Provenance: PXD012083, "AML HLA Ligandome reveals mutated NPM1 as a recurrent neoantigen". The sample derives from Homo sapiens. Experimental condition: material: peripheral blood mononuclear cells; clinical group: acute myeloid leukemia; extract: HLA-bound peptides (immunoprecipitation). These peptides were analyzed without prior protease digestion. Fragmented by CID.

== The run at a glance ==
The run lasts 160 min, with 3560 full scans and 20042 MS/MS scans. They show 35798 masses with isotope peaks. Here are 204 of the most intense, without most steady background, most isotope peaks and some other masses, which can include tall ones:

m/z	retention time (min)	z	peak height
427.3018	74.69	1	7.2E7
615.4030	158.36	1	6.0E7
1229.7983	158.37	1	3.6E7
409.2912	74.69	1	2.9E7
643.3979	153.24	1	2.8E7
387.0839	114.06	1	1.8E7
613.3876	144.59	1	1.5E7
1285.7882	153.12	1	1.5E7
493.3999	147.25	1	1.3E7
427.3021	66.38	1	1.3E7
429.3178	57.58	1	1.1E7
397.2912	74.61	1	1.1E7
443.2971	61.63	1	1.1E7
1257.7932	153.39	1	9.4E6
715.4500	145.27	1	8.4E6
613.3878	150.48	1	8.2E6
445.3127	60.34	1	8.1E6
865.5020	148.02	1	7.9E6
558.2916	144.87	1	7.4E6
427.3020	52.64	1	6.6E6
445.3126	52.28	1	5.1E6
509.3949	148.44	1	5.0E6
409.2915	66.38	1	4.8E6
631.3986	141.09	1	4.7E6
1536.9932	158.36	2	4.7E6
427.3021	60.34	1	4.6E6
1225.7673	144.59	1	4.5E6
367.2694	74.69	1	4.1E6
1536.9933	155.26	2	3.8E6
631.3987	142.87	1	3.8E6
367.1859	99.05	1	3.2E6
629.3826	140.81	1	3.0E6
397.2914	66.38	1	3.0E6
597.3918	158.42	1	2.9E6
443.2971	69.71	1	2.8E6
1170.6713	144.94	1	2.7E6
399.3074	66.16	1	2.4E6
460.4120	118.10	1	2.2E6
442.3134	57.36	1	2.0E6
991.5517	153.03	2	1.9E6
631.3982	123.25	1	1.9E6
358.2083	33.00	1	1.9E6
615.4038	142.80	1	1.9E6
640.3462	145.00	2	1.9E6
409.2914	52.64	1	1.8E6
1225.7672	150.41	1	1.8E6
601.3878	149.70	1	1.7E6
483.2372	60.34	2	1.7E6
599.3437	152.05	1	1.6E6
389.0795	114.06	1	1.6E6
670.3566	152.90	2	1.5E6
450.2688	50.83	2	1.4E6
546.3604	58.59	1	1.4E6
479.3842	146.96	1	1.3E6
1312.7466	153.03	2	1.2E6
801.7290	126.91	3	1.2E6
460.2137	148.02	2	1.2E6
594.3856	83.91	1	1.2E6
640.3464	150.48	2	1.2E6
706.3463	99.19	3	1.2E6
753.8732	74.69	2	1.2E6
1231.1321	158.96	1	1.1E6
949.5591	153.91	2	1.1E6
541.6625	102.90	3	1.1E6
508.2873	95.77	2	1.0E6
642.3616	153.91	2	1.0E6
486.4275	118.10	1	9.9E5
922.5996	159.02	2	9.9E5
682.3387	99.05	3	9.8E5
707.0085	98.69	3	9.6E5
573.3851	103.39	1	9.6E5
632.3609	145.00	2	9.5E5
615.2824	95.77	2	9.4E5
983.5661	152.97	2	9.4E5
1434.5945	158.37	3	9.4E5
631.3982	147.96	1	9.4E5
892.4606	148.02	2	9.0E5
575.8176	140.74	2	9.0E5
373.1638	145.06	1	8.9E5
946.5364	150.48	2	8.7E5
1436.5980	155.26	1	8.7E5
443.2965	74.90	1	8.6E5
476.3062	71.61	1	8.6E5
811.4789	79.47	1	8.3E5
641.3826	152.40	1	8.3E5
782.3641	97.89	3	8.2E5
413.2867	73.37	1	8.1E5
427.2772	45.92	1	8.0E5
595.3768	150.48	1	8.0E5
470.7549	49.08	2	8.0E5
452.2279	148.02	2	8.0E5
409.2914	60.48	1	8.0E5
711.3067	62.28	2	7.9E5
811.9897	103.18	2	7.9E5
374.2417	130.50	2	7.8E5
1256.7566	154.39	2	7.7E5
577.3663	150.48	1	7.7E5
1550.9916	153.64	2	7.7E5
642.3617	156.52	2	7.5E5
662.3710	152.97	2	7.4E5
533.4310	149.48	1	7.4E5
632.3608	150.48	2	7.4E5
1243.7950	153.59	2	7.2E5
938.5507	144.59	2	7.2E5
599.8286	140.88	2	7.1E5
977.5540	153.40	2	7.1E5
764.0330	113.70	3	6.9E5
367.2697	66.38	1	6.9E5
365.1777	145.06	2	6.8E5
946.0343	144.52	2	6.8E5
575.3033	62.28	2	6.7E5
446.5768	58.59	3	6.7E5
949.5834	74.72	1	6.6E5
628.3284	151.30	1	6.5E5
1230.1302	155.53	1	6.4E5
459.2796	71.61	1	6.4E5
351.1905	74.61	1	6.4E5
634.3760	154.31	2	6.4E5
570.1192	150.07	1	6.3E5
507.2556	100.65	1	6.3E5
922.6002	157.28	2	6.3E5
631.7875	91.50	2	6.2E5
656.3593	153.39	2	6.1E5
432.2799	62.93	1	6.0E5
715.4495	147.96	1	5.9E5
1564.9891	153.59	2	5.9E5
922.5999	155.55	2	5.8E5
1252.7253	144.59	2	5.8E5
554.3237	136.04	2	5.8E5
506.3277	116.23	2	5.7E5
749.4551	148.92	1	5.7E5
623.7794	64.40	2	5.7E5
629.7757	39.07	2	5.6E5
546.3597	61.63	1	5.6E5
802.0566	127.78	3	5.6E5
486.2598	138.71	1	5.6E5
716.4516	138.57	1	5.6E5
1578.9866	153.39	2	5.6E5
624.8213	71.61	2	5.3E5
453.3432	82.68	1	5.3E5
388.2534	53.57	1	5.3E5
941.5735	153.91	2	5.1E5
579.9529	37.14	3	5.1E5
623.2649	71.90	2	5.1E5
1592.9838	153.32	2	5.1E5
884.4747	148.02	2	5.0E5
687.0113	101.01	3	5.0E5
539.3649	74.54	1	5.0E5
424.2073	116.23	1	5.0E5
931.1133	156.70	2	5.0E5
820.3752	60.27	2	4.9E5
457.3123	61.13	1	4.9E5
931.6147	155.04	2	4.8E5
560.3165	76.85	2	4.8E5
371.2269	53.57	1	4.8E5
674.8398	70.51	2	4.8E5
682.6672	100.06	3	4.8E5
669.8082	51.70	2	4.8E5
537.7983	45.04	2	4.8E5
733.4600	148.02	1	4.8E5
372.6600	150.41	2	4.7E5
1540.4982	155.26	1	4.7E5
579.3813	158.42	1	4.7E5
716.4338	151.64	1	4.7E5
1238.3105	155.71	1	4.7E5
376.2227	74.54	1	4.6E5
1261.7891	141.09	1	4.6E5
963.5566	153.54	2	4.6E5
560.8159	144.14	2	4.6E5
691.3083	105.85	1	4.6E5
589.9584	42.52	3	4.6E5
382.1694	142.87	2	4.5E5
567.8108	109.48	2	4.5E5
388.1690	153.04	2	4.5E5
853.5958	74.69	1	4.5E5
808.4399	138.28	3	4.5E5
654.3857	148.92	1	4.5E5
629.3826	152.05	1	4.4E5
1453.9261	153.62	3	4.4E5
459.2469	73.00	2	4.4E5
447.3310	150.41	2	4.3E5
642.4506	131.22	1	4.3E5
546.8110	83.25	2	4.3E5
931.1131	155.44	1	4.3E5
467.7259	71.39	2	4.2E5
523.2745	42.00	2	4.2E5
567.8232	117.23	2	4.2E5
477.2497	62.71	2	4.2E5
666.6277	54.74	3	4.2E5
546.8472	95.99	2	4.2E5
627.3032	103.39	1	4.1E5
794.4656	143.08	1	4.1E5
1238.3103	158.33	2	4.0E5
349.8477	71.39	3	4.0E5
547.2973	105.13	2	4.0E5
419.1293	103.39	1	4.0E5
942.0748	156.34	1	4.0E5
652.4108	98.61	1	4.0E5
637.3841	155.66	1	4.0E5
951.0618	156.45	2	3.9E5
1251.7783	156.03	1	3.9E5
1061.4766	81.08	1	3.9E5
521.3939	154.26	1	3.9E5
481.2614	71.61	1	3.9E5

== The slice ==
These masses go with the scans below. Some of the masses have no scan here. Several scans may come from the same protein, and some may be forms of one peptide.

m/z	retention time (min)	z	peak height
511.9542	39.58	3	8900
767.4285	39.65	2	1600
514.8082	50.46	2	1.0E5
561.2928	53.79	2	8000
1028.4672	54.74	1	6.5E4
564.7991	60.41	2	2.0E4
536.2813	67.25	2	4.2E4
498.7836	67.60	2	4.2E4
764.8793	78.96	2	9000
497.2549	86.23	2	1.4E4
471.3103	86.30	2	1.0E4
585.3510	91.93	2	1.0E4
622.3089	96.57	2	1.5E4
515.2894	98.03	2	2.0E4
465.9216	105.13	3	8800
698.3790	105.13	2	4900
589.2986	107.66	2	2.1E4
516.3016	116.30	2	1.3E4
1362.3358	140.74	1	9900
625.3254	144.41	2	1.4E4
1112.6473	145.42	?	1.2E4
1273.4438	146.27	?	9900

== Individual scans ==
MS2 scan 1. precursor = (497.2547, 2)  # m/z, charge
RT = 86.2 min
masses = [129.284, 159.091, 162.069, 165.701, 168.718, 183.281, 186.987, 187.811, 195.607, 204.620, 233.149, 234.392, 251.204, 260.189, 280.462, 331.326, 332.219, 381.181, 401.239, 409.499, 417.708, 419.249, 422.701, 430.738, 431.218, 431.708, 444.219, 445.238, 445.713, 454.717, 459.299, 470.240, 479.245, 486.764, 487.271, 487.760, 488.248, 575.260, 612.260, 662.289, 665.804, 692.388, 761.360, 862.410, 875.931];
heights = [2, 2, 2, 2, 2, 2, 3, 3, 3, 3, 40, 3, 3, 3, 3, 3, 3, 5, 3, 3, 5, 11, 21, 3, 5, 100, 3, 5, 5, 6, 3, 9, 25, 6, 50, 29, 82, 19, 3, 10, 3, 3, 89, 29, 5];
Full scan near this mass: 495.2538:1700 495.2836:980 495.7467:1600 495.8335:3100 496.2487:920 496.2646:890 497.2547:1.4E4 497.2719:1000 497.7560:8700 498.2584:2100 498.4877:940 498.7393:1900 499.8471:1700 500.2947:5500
Possible sequences:
1. DRTAMSVTL (prob. 99%)
Protein: Inositol polyphosphate-4-phosphatase type I A (INPP4A, Q96PE3)
Fragment ions: 233.149 [y2]; 332.219 [y3]; 381.181 [b7++]; 401.239 [y4-H2O]; 419.249 [y4]; 422.701 [b8-H2O++]; 430.738 [y8-H2O++]; 431.708 [b8++]; 444.219 [b4]; 488.248 [parent-H2O++]; 575.260 [b5]; 662.289 [b6]; 761.360 [b7]; 862.410 [b8]

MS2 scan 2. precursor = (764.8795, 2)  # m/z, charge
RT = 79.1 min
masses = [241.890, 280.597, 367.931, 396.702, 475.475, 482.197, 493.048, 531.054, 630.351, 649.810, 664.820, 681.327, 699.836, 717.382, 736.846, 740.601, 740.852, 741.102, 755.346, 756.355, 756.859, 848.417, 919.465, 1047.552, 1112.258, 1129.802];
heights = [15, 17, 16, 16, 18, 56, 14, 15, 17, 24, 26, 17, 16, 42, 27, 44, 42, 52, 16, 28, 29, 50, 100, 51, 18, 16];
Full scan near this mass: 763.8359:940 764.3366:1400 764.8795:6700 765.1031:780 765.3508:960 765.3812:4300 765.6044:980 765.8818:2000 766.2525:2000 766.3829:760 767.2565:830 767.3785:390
Possible sequences:
1. [Gln->pyro-Glu]-QANNAKAMSARAEAI (prob. 90%)
Protein: Large ribosomal subunit protein eL29 (RPL29, P47914)
Fragment ions: 482.197 [b5]; 630.351 [y6]; 681.327 [b7]; 717.382 [y7]; 756.355 [parent-NH3++]; 756.859 [parent-NH3++ isotope]; 848.417 [y8]; 919.465 [y9]; 1047.552 [y10]

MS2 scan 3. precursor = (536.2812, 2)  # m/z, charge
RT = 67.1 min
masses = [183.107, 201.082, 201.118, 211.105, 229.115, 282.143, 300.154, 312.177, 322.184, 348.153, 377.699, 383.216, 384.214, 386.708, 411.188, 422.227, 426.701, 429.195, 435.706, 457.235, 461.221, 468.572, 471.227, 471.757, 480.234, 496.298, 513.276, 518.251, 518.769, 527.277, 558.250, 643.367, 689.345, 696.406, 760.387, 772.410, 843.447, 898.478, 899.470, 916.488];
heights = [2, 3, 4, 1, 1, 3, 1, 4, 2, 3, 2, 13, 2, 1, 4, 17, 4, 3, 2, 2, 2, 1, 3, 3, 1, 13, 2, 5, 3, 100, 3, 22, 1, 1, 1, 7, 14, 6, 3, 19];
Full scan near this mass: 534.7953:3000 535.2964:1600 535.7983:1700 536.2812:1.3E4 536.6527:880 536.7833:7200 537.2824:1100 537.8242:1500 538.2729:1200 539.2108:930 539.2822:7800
Possible sequences:
1. EVAEFLARH (prob. 99%)
Protein: DNA dC->dU-editing enzyme APOBEC-3D (APOBEC3D, Q96AK3) (or a close relative)
Fragment ions: 211.105 [b2-H2O]; 229.115 [b2]; 282.143 [b3-H2O]; 300.154 [b3]; 312.177 [y2]; 322.184 [y5++]; 348.153 [internal-AEF]; 377.699 [y6-H2O++]; 383.216 [y3]; 386.708 [y6++]; 411.188 [b4-H2O]; 422.227 [y7++]; 429.195 [b4]; 471.757 [y8++]; 496.298 [y4]; 527.277 [parent-H2O++]; 558.250 [b5-H2O]; 643.367 [y5]; 689.345 [b6]; 760.387 [b7]; 772.410 [y6]; 843.447 [y7]; 898.478 [b8-H2O]; 899.470 [b8-NH3]; 916.488 [b8]

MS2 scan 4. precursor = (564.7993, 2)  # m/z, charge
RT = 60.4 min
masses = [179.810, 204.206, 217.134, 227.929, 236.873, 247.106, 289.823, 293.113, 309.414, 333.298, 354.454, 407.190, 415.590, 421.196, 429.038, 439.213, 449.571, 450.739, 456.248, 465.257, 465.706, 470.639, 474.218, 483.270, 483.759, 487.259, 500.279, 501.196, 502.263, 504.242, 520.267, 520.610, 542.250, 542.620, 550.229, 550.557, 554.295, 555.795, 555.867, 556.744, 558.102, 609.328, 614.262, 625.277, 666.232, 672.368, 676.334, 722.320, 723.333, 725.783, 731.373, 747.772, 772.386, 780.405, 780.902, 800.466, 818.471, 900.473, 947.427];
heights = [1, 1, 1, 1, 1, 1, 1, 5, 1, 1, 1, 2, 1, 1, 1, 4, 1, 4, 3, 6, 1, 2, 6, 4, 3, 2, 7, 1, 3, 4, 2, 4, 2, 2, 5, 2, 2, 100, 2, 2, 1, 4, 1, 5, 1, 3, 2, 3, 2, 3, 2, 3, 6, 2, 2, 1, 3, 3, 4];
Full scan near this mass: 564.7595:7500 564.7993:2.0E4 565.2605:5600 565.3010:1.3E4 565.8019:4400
Possible sequences:
1. EVKYGIKEY (prob. 99%)
Protein: Glycerol-3-phosphate dehydrogenase, mitochondrial (GPD2, P43304)
Fragment ions: 293.113 [y2-H2O]; 439.213 [y3]; 450.739 [y7++]; 465.257 [b8-H2O++]; 500.279 [y8++]; 502.263 [b4-H2O]; 520.267 [b4]; 555.795 [parent-H2O++]; 609.328 [y5]; 672.368 [b6-H2O]; 772.386 [y6]; 800.466 [b7-H2O]; 818.471 [b7]; 900.473 [y7]
Apparently also in the isolation window: MLDHQPPQY (2+, m/z 564.76): 407.190 [y3]; 504.242 [y4]; 722.320 [b6]; 947.427 [b8]

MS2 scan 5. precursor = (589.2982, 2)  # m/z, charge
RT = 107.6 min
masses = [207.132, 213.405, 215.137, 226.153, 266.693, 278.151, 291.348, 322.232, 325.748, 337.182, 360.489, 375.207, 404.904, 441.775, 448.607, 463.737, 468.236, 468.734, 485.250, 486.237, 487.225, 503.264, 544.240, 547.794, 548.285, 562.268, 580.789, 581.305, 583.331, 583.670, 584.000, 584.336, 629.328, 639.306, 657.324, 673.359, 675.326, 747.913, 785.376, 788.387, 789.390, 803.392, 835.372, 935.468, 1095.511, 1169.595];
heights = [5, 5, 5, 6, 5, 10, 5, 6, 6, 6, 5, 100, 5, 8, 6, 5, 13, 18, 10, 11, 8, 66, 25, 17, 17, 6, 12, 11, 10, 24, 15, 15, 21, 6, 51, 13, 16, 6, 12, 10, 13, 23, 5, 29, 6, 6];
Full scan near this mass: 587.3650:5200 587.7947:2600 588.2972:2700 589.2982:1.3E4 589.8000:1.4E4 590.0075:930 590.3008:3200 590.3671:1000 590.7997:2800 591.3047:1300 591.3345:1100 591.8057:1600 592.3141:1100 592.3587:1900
Possible sequences:
1. EIFDGIQPKM (prob. 99%)
Protein: Exportin-2 (CSE1L, P55060)
Fragment ions: 215.137 [a2]; 226.153 [internal-PK]; 278.151 [y2]; 375.207 [y3]; 468.236 [y8++]; 485.250 [y4-H2O]; 486.237 [y4-NH3]; 487.225 [b4-H2O]; 503.264 [y4]; 544.240 [b5-H2O]; 580.789 [parent-NH3++]; 657.324 [b6-H2O]; 673.359 [y6]; 675.326 [b6]; 785.376 [b7-H2O]; 788.387 [y7]; 803.392 [b7]; 935.468 [y8]

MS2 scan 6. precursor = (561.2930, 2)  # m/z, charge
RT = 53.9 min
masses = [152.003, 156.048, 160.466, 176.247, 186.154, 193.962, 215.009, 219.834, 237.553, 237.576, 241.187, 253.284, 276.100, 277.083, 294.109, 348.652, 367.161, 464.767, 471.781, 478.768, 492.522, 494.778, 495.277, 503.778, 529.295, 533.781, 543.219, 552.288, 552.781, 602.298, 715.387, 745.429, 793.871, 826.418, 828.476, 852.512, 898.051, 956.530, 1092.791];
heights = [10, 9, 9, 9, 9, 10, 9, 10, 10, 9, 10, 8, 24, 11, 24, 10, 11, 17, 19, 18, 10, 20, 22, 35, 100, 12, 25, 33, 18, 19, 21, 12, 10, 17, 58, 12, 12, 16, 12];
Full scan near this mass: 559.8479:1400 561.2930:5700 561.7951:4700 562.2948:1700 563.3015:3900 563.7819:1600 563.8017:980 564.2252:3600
Possible sequences:
1. DRKMALIQM[Oxidation] (prob. 95%)
Protein: Polypyrimidine tract-binding protein 1 (PTBP1, P26599)
Fragment ions: 276.100 [y2-H2O]; 277.083 [y2-NH3]; 294.109 [y2]; 471.781 [y8-CH4SO++]; 478.768 [b8++]; 503.778 [y8++]; 529.295 [parent-CH4SO++]; 552.288 [parent-H2O++]; 552.781 [parent-NH3++]; 602.298 [b5]; 715.387 [b6]; 828.476 [b7]; 956.530 [b8]

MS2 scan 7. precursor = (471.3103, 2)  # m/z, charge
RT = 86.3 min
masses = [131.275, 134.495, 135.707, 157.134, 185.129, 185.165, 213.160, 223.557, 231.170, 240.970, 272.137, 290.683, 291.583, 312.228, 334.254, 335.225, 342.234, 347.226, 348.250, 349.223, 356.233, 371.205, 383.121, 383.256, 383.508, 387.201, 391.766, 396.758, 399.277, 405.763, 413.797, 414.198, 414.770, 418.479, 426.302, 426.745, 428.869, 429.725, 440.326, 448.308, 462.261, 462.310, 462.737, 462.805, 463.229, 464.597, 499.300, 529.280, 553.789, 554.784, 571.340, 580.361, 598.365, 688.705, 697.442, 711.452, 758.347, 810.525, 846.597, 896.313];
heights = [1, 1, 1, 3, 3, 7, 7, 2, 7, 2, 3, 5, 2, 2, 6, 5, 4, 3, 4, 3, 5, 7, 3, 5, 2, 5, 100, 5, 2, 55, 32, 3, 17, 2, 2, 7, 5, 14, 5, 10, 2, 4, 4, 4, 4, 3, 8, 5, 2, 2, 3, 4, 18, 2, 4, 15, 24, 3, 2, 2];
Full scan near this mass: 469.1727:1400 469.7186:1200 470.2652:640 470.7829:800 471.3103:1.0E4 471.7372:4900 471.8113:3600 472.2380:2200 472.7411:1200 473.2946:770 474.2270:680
Possible sequences:
1. DRVKVLVL (prob. 99%)
Protein: Rab-like protein 3 (RABL3, Q5HYI8)
Fragment ions: 213.160 [y2-H2O]; 231.170 [y2]; 272.137 [b2]; 290.683 [b5-H2O++]; 312.228 [internal-VLV]; 347.226 [b6-H2O++]; 356.233 [b6++]; 371.205 [b3]; 396.758 [b7-H2O++]; 405.763 [b7++]; 413.797 [y7++]; 440.326 [internal-VKVL]; 462.310 [parent-H2O++]; 462.805 [parent-NH3++]; 499.300 [b4]; 580.361 [b5-H2O]; 598.365 [b5]; 711.452 [b6]; 810.525 [b7]

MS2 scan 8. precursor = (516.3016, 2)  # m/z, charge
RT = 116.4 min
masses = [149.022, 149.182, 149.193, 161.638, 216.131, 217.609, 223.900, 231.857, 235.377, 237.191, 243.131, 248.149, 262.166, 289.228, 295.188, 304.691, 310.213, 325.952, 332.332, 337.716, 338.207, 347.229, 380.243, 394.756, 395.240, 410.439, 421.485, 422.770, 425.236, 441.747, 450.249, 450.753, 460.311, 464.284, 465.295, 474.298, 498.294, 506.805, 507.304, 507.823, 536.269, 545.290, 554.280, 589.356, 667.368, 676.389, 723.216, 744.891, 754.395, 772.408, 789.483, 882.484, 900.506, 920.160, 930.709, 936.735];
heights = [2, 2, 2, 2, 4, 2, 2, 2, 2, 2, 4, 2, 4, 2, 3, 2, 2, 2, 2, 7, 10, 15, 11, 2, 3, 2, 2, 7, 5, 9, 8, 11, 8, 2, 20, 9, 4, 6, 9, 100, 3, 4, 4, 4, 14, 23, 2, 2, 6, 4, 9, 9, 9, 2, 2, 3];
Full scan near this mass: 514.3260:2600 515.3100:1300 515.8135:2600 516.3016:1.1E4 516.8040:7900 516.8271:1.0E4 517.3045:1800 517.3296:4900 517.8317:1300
Possible sequences:
1. EIISEISKL (prob. 99%)
Protein: Dedicator of cytokinesis protein 11 (DOCK11, Q5JSL3)
Fragment ions: 243.131 [b2]; 338.207 [b3-H2O]; 347.229 [y3]; 395.240 [y7++]; 425.236 [b4-H2O]; 441.747 [b8-H2O++]; 450.753 [b8++]; 460.311 [y4]; 507.304 [parent-H2O++]; 554.280 [b5-H2O]; 589.356 [y5]; 667.368 [b6-H2O]; 676.389 [y6]; 754.395 [b7-H2O]; 772.408 [b7]; 882.484 [b8-H2O]; 900.506 [b8]

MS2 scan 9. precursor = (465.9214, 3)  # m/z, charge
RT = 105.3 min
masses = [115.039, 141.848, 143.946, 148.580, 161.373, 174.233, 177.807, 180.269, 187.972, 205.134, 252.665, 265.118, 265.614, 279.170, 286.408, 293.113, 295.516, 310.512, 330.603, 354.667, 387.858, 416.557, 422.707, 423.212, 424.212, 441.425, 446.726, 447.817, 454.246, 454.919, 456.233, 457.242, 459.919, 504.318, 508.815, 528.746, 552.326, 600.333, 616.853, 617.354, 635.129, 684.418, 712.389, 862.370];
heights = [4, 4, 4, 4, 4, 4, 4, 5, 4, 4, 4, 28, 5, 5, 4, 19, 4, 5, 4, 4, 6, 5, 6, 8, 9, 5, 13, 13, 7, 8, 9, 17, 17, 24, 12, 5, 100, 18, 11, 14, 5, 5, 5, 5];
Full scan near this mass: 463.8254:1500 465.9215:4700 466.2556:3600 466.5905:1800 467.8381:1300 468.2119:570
Possible sequences:
1. YESLKGVDPKFL (prob. 90%)
Protein: Large ribosomal subunit protein eL29 (RPL29, P47914)
Fragment ions: 252.665 [y4++]; 265.118 [a2]; 279.170 [y2]; 293.113 [b2]; 446.726 [b8++]; 459.919 [parent-H2O+++]; 504.318 [y4]; 508.815 [y9++]; 552.326 [y10++]; 616.853 [y11++]; 617.354 [y11++ isotope]

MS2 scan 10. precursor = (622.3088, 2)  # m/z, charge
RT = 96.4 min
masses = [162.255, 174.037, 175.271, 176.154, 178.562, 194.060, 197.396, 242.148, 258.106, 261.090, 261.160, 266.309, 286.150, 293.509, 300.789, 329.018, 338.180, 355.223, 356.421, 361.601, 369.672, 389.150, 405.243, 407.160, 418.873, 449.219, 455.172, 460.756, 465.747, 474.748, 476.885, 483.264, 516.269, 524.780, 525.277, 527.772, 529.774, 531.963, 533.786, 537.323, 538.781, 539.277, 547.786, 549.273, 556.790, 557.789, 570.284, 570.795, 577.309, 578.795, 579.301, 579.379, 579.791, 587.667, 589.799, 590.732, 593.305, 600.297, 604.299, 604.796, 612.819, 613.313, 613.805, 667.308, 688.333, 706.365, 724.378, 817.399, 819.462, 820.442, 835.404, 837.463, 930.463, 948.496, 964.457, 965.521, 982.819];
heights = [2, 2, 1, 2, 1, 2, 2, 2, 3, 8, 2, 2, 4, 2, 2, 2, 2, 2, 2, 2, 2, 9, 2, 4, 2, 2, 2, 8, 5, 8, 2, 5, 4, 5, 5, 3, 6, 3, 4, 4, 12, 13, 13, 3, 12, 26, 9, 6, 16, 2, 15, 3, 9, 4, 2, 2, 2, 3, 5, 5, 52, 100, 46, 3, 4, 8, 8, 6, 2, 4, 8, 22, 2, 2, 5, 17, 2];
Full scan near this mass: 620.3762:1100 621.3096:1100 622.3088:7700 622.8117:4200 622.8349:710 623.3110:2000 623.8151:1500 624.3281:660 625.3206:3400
Possible sequences:
1. ERYKFLQEM (prob. 99%)
Protein: PAX3- and PAX7-binding protein 1 (PAXBP1, Q9Y5B6)
Fragment ions: 242.148 [internal-LQ]; 258.106 [internal-QE]; 261.090 [y2-H2O]; 261.160 [internal-FL]; 286.150 [b2]; 389.150 [y3-H2O]; 407.160 [y3]; 449.219 [b3]; 474.748 [b7-NH3++]; 483.264 [b7++]; 538.781 [b8-H2O++]; 539.277 [b8-NH3++]; 547.786 [b8++]; 549.273 [y8-NH3++]; 557.789 [y8++]; 577.309 [b4]; 667.308 [y5]; 706.365 [b5-H2O]; 724.378 [b5]; 820.442 [b6-NH3]; 837.463 [b6]; 948.496 [b7-NH3]; 965.521 [b7]

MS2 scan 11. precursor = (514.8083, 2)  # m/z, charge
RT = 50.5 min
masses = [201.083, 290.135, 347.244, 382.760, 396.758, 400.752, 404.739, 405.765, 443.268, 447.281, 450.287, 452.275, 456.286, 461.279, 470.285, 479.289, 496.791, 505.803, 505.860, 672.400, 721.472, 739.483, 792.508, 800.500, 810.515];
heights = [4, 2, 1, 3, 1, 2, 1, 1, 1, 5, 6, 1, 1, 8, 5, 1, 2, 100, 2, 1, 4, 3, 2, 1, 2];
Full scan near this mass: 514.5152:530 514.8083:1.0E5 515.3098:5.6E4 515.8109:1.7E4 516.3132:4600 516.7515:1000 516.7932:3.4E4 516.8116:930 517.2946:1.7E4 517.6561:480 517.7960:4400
Possible sequences:
1. EVKRLIAEA (prob. 99%)
Protein: Periodic tryptophan protein 1 homolog (PWP1, Q13610)
Fragment ions: 290.135 [y3]; 396.758 [b7-H2O++]; 400.752 [y7++]; 405.765 [b7++]; 450.287 [y8++]; 461.279 [b8-H2O++]; 470.285 [b8++]; 505.803 [parent-H2O++]; 672.400 [y6]; 721.472 [b6-H2O]; 739.483 [b6]; 792.508 [b7-H2O]; 800.500 [y7]; 810.515 [b7]

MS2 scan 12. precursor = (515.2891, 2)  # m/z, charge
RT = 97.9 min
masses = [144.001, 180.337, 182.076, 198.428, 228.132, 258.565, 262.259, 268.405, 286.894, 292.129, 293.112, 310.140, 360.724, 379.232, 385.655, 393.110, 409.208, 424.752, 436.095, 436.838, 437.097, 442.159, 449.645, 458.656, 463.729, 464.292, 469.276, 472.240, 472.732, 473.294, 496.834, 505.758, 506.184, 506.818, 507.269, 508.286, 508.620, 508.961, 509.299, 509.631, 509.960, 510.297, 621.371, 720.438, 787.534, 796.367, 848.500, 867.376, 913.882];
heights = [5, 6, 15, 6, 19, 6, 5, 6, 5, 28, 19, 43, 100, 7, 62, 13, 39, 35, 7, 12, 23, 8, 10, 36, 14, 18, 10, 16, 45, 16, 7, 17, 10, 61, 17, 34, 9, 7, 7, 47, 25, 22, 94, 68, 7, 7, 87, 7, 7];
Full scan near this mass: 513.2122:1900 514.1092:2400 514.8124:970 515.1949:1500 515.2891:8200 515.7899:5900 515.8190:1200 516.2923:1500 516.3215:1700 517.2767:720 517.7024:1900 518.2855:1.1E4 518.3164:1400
Possible sequences:
1. ALSHLVVQY (prob. 85%)
2. HTVGLIVQY (prob. 10%)
Different peptides fit this precursor.
Protein: Regulatory-associated protein of mTOR (RPTOR, Q8N122)
Fragment ions (first sequence): 228.132 [internal-VQ]; 292.129 [y2-H2O]; 293.112 [y2-NH3]; 310.140 [y2]; 360.724 [b7++]; 409.208 [y3]; 424.752 [b8++]; 621.371 [b6]; 720.438 [b7]; 848.500 [b8]

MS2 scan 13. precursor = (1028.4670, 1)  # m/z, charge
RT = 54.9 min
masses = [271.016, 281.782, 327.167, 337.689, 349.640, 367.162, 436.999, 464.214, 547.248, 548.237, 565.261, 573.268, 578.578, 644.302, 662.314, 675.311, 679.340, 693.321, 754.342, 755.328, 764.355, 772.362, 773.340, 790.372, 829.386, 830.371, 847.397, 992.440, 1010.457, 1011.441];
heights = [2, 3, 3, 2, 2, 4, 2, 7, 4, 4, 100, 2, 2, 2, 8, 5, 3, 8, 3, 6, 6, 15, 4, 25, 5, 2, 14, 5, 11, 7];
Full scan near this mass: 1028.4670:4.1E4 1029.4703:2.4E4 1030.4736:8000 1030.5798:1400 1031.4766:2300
Possible sequences:
1. YTAQPTQGY (prob. 99%)
Protein: RNA-binding protein EWS (EWSR1, Q01844)
Fragment ions: 327.167 [internal-QPT]; 367.162 [y3]; 464.214 [b4]; 547.248 [y5-H2O]; 548.237 [y5-NH3]; 565.261 [y5]; 644.302 [b6-H2O]; 662.314 [b6]; 675.311 [y6-H2O]; 693.321 [y6]; 764.355 [y7]; 772.362 [b7-H2O]; 773.340 [b7-NH3]; 790.372 [b7]; 829.386 [b8-H2O]; 830.371 [b8-NH3]; 847.397 [b8]; 1010.457 [parent-H2O]; 1011.441 [parent-NH3]

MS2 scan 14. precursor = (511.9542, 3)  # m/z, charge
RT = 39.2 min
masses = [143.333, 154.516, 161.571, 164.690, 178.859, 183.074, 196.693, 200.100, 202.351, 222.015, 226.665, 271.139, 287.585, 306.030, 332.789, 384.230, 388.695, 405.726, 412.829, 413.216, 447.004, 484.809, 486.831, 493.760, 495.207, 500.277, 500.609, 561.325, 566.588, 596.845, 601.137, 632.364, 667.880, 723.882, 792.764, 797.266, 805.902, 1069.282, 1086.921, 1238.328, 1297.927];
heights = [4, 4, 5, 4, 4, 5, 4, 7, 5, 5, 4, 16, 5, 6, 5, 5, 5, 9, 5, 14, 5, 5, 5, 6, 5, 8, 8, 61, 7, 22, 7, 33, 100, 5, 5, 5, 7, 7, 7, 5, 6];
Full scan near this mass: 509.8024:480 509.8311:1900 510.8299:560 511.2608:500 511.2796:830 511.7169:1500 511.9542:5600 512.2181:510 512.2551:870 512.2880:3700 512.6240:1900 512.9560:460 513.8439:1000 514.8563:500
Possible sequences:
1. AQAAAPASVPAQAPKR (prob. 90%)
Protein: Large ribosomal subunit protein eL29 (RPL29, P47914)
Fragment ions: 183.074 [b2-NH3]; 200.100 [b2]; 271.139 [b3]; 384.230 [y7++]; 413.216 [b5]; 561.325 [y11++]; 596.845 [y12++]; 632.364 [y13++]; 667.880 [y14++]

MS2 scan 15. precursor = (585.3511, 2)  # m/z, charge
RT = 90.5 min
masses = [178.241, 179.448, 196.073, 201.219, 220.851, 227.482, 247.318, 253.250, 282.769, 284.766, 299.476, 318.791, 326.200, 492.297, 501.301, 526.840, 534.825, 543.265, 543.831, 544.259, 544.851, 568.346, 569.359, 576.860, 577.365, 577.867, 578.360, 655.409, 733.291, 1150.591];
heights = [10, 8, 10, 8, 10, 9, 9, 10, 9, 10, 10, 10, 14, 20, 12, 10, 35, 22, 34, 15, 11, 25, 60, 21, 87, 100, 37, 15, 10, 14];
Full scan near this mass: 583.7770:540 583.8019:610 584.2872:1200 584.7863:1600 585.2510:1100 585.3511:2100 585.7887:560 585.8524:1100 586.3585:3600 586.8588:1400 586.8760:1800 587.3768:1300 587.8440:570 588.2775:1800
Possible sequences: unidentified

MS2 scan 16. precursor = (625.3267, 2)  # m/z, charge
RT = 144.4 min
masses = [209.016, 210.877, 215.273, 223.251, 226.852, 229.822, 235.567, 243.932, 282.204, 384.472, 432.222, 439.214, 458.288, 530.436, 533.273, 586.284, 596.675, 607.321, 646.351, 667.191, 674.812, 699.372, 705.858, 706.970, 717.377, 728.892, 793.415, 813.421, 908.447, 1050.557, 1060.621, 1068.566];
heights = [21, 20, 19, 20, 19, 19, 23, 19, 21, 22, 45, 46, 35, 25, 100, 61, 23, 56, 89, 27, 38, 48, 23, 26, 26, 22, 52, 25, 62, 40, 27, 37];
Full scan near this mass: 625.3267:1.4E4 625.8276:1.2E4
Possible sequences:
1. EVLDFITHLY (prob. 99%)
Protein: Bifunctional coenzyme A synthase (COASY, Q13057)
Fragment ions: 432.222 [y3]; 439.214 [b4-H2O]; 533.273 [y4]; 586.284 [b5-H2O]; 646.351 [y5]; 699.372 [b6-H2O]; 717.377 [b6]; 793.415 [y6]; 908.447 [y7]; 1050.557 [b9-H2O]; 1068.566 [b9]

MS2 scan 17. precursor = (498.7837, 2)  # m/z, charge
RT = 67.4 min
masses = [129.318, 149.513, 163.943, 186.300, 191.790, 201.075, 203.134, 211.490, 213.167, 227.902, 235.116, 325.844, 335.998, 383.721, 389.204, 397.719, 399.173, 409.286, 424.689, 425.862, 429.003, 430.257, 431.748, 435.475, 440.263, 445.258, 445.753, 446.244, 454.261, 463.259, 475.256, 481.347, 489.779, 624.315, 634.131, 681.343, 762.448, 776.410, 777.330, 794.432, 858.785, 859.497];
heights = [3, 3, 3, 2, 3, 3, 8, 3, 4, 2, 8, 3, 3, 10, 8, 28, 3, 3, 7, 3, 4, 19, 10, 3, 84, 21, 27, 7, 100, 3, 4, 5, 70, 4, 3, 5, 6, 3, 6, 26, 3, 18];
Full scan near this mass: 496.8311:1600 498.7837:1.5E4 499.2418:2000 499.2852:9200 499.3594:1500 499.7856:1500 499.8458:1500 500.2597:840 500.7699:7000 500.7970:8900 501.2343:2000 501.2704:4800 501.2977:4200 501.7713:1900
Possible sequences:
1. HPKNFGLIA (prob. 99%)
Protein: Nuclear receptor corepressor 2 (NCOR2, Q9Y618) (or a close relative)
Fragment ions: 235.116 [b2]; 389.204 [b7-NH3++]; 397.719 [b7++]; 430.257 [y8++]; 445.258 [b8-H2O++]; 445.753 [b8-NH3++]; 454.261 [b8++]; 489.779 [parent-H2O++]; 624.315 [b5]; 681.343 [b6]; 762.448 [y7]; 776.410 [b7-H2O]; 794.432 [b7]; 859.497 [y8]

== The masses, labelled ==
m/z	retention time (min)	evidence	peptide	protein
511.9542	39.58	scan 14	AQAAAPASVPAQAPKR	RPL29
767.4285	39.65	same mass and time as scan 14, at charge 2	AQAAAPASVPAQAPKR	RPL29
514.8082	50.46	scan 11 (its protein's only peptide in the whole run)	EVKRLIAEA	PWP1 (rests on one peptide)
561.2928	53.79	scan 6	DRKMALIQM[Oxidation]	PTBP1
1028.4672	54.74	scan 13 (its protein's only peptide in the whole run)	YTAQPTQGY	EWSR1 (rests on one peptide)
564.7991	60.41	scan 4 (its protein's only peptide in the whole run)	EVKYGIKEY	GPD2 (rests on one peptide)
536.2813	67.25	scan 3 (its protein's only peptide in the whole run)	EVAEFLARH	APOBEC3D (or a close relative) (rests on one peptide)
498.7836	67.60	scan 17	HPKNFGLIA	NCOR2 (or a close relative)
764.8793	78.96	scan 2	[Gln->pyro-Glu]-QANNAKAMSARAEAI	RPL29
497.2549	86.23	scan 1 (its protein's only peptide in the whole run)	DRTAMSVTL	INPP4A (rests on one peptide)
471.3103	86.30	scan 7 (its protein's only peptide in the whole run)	DRVKVLVL	RABL3 (rests on one peptide)
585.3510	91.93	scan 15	no label	-
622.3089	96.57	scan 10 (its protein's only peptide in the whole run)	ERYKFLQEM	PAXBP1 (rests on one peptide)
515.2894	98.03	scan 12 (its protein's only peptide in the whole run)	ALSHLVVQY	RPTOR (rests on one peptide)
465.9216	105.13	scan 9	YESLKGVDPKFL	RPL29
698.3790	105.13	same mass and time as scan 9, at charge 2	YESLKGVDPKFL	RPL29
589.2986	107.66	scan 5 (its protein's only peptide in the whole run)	EIFDGIQPKM	CSE1L (rests on one peptide)
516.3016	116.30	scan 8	EIISEISKL	DOCK11
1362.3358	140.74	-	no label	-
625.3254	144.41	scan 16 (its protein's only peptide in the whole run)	EVLDFITHLY	COASY (rests on one peptide)
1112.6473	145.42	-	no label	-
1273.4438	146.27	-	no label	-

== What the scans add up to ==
- Scans 2, 9 and 14: 3 peptides of Large ribosomal subunit protein eL29 (RPL29, P47914). These scans cover residues 29-40, 58-72 and 135-150 of its 159 residues.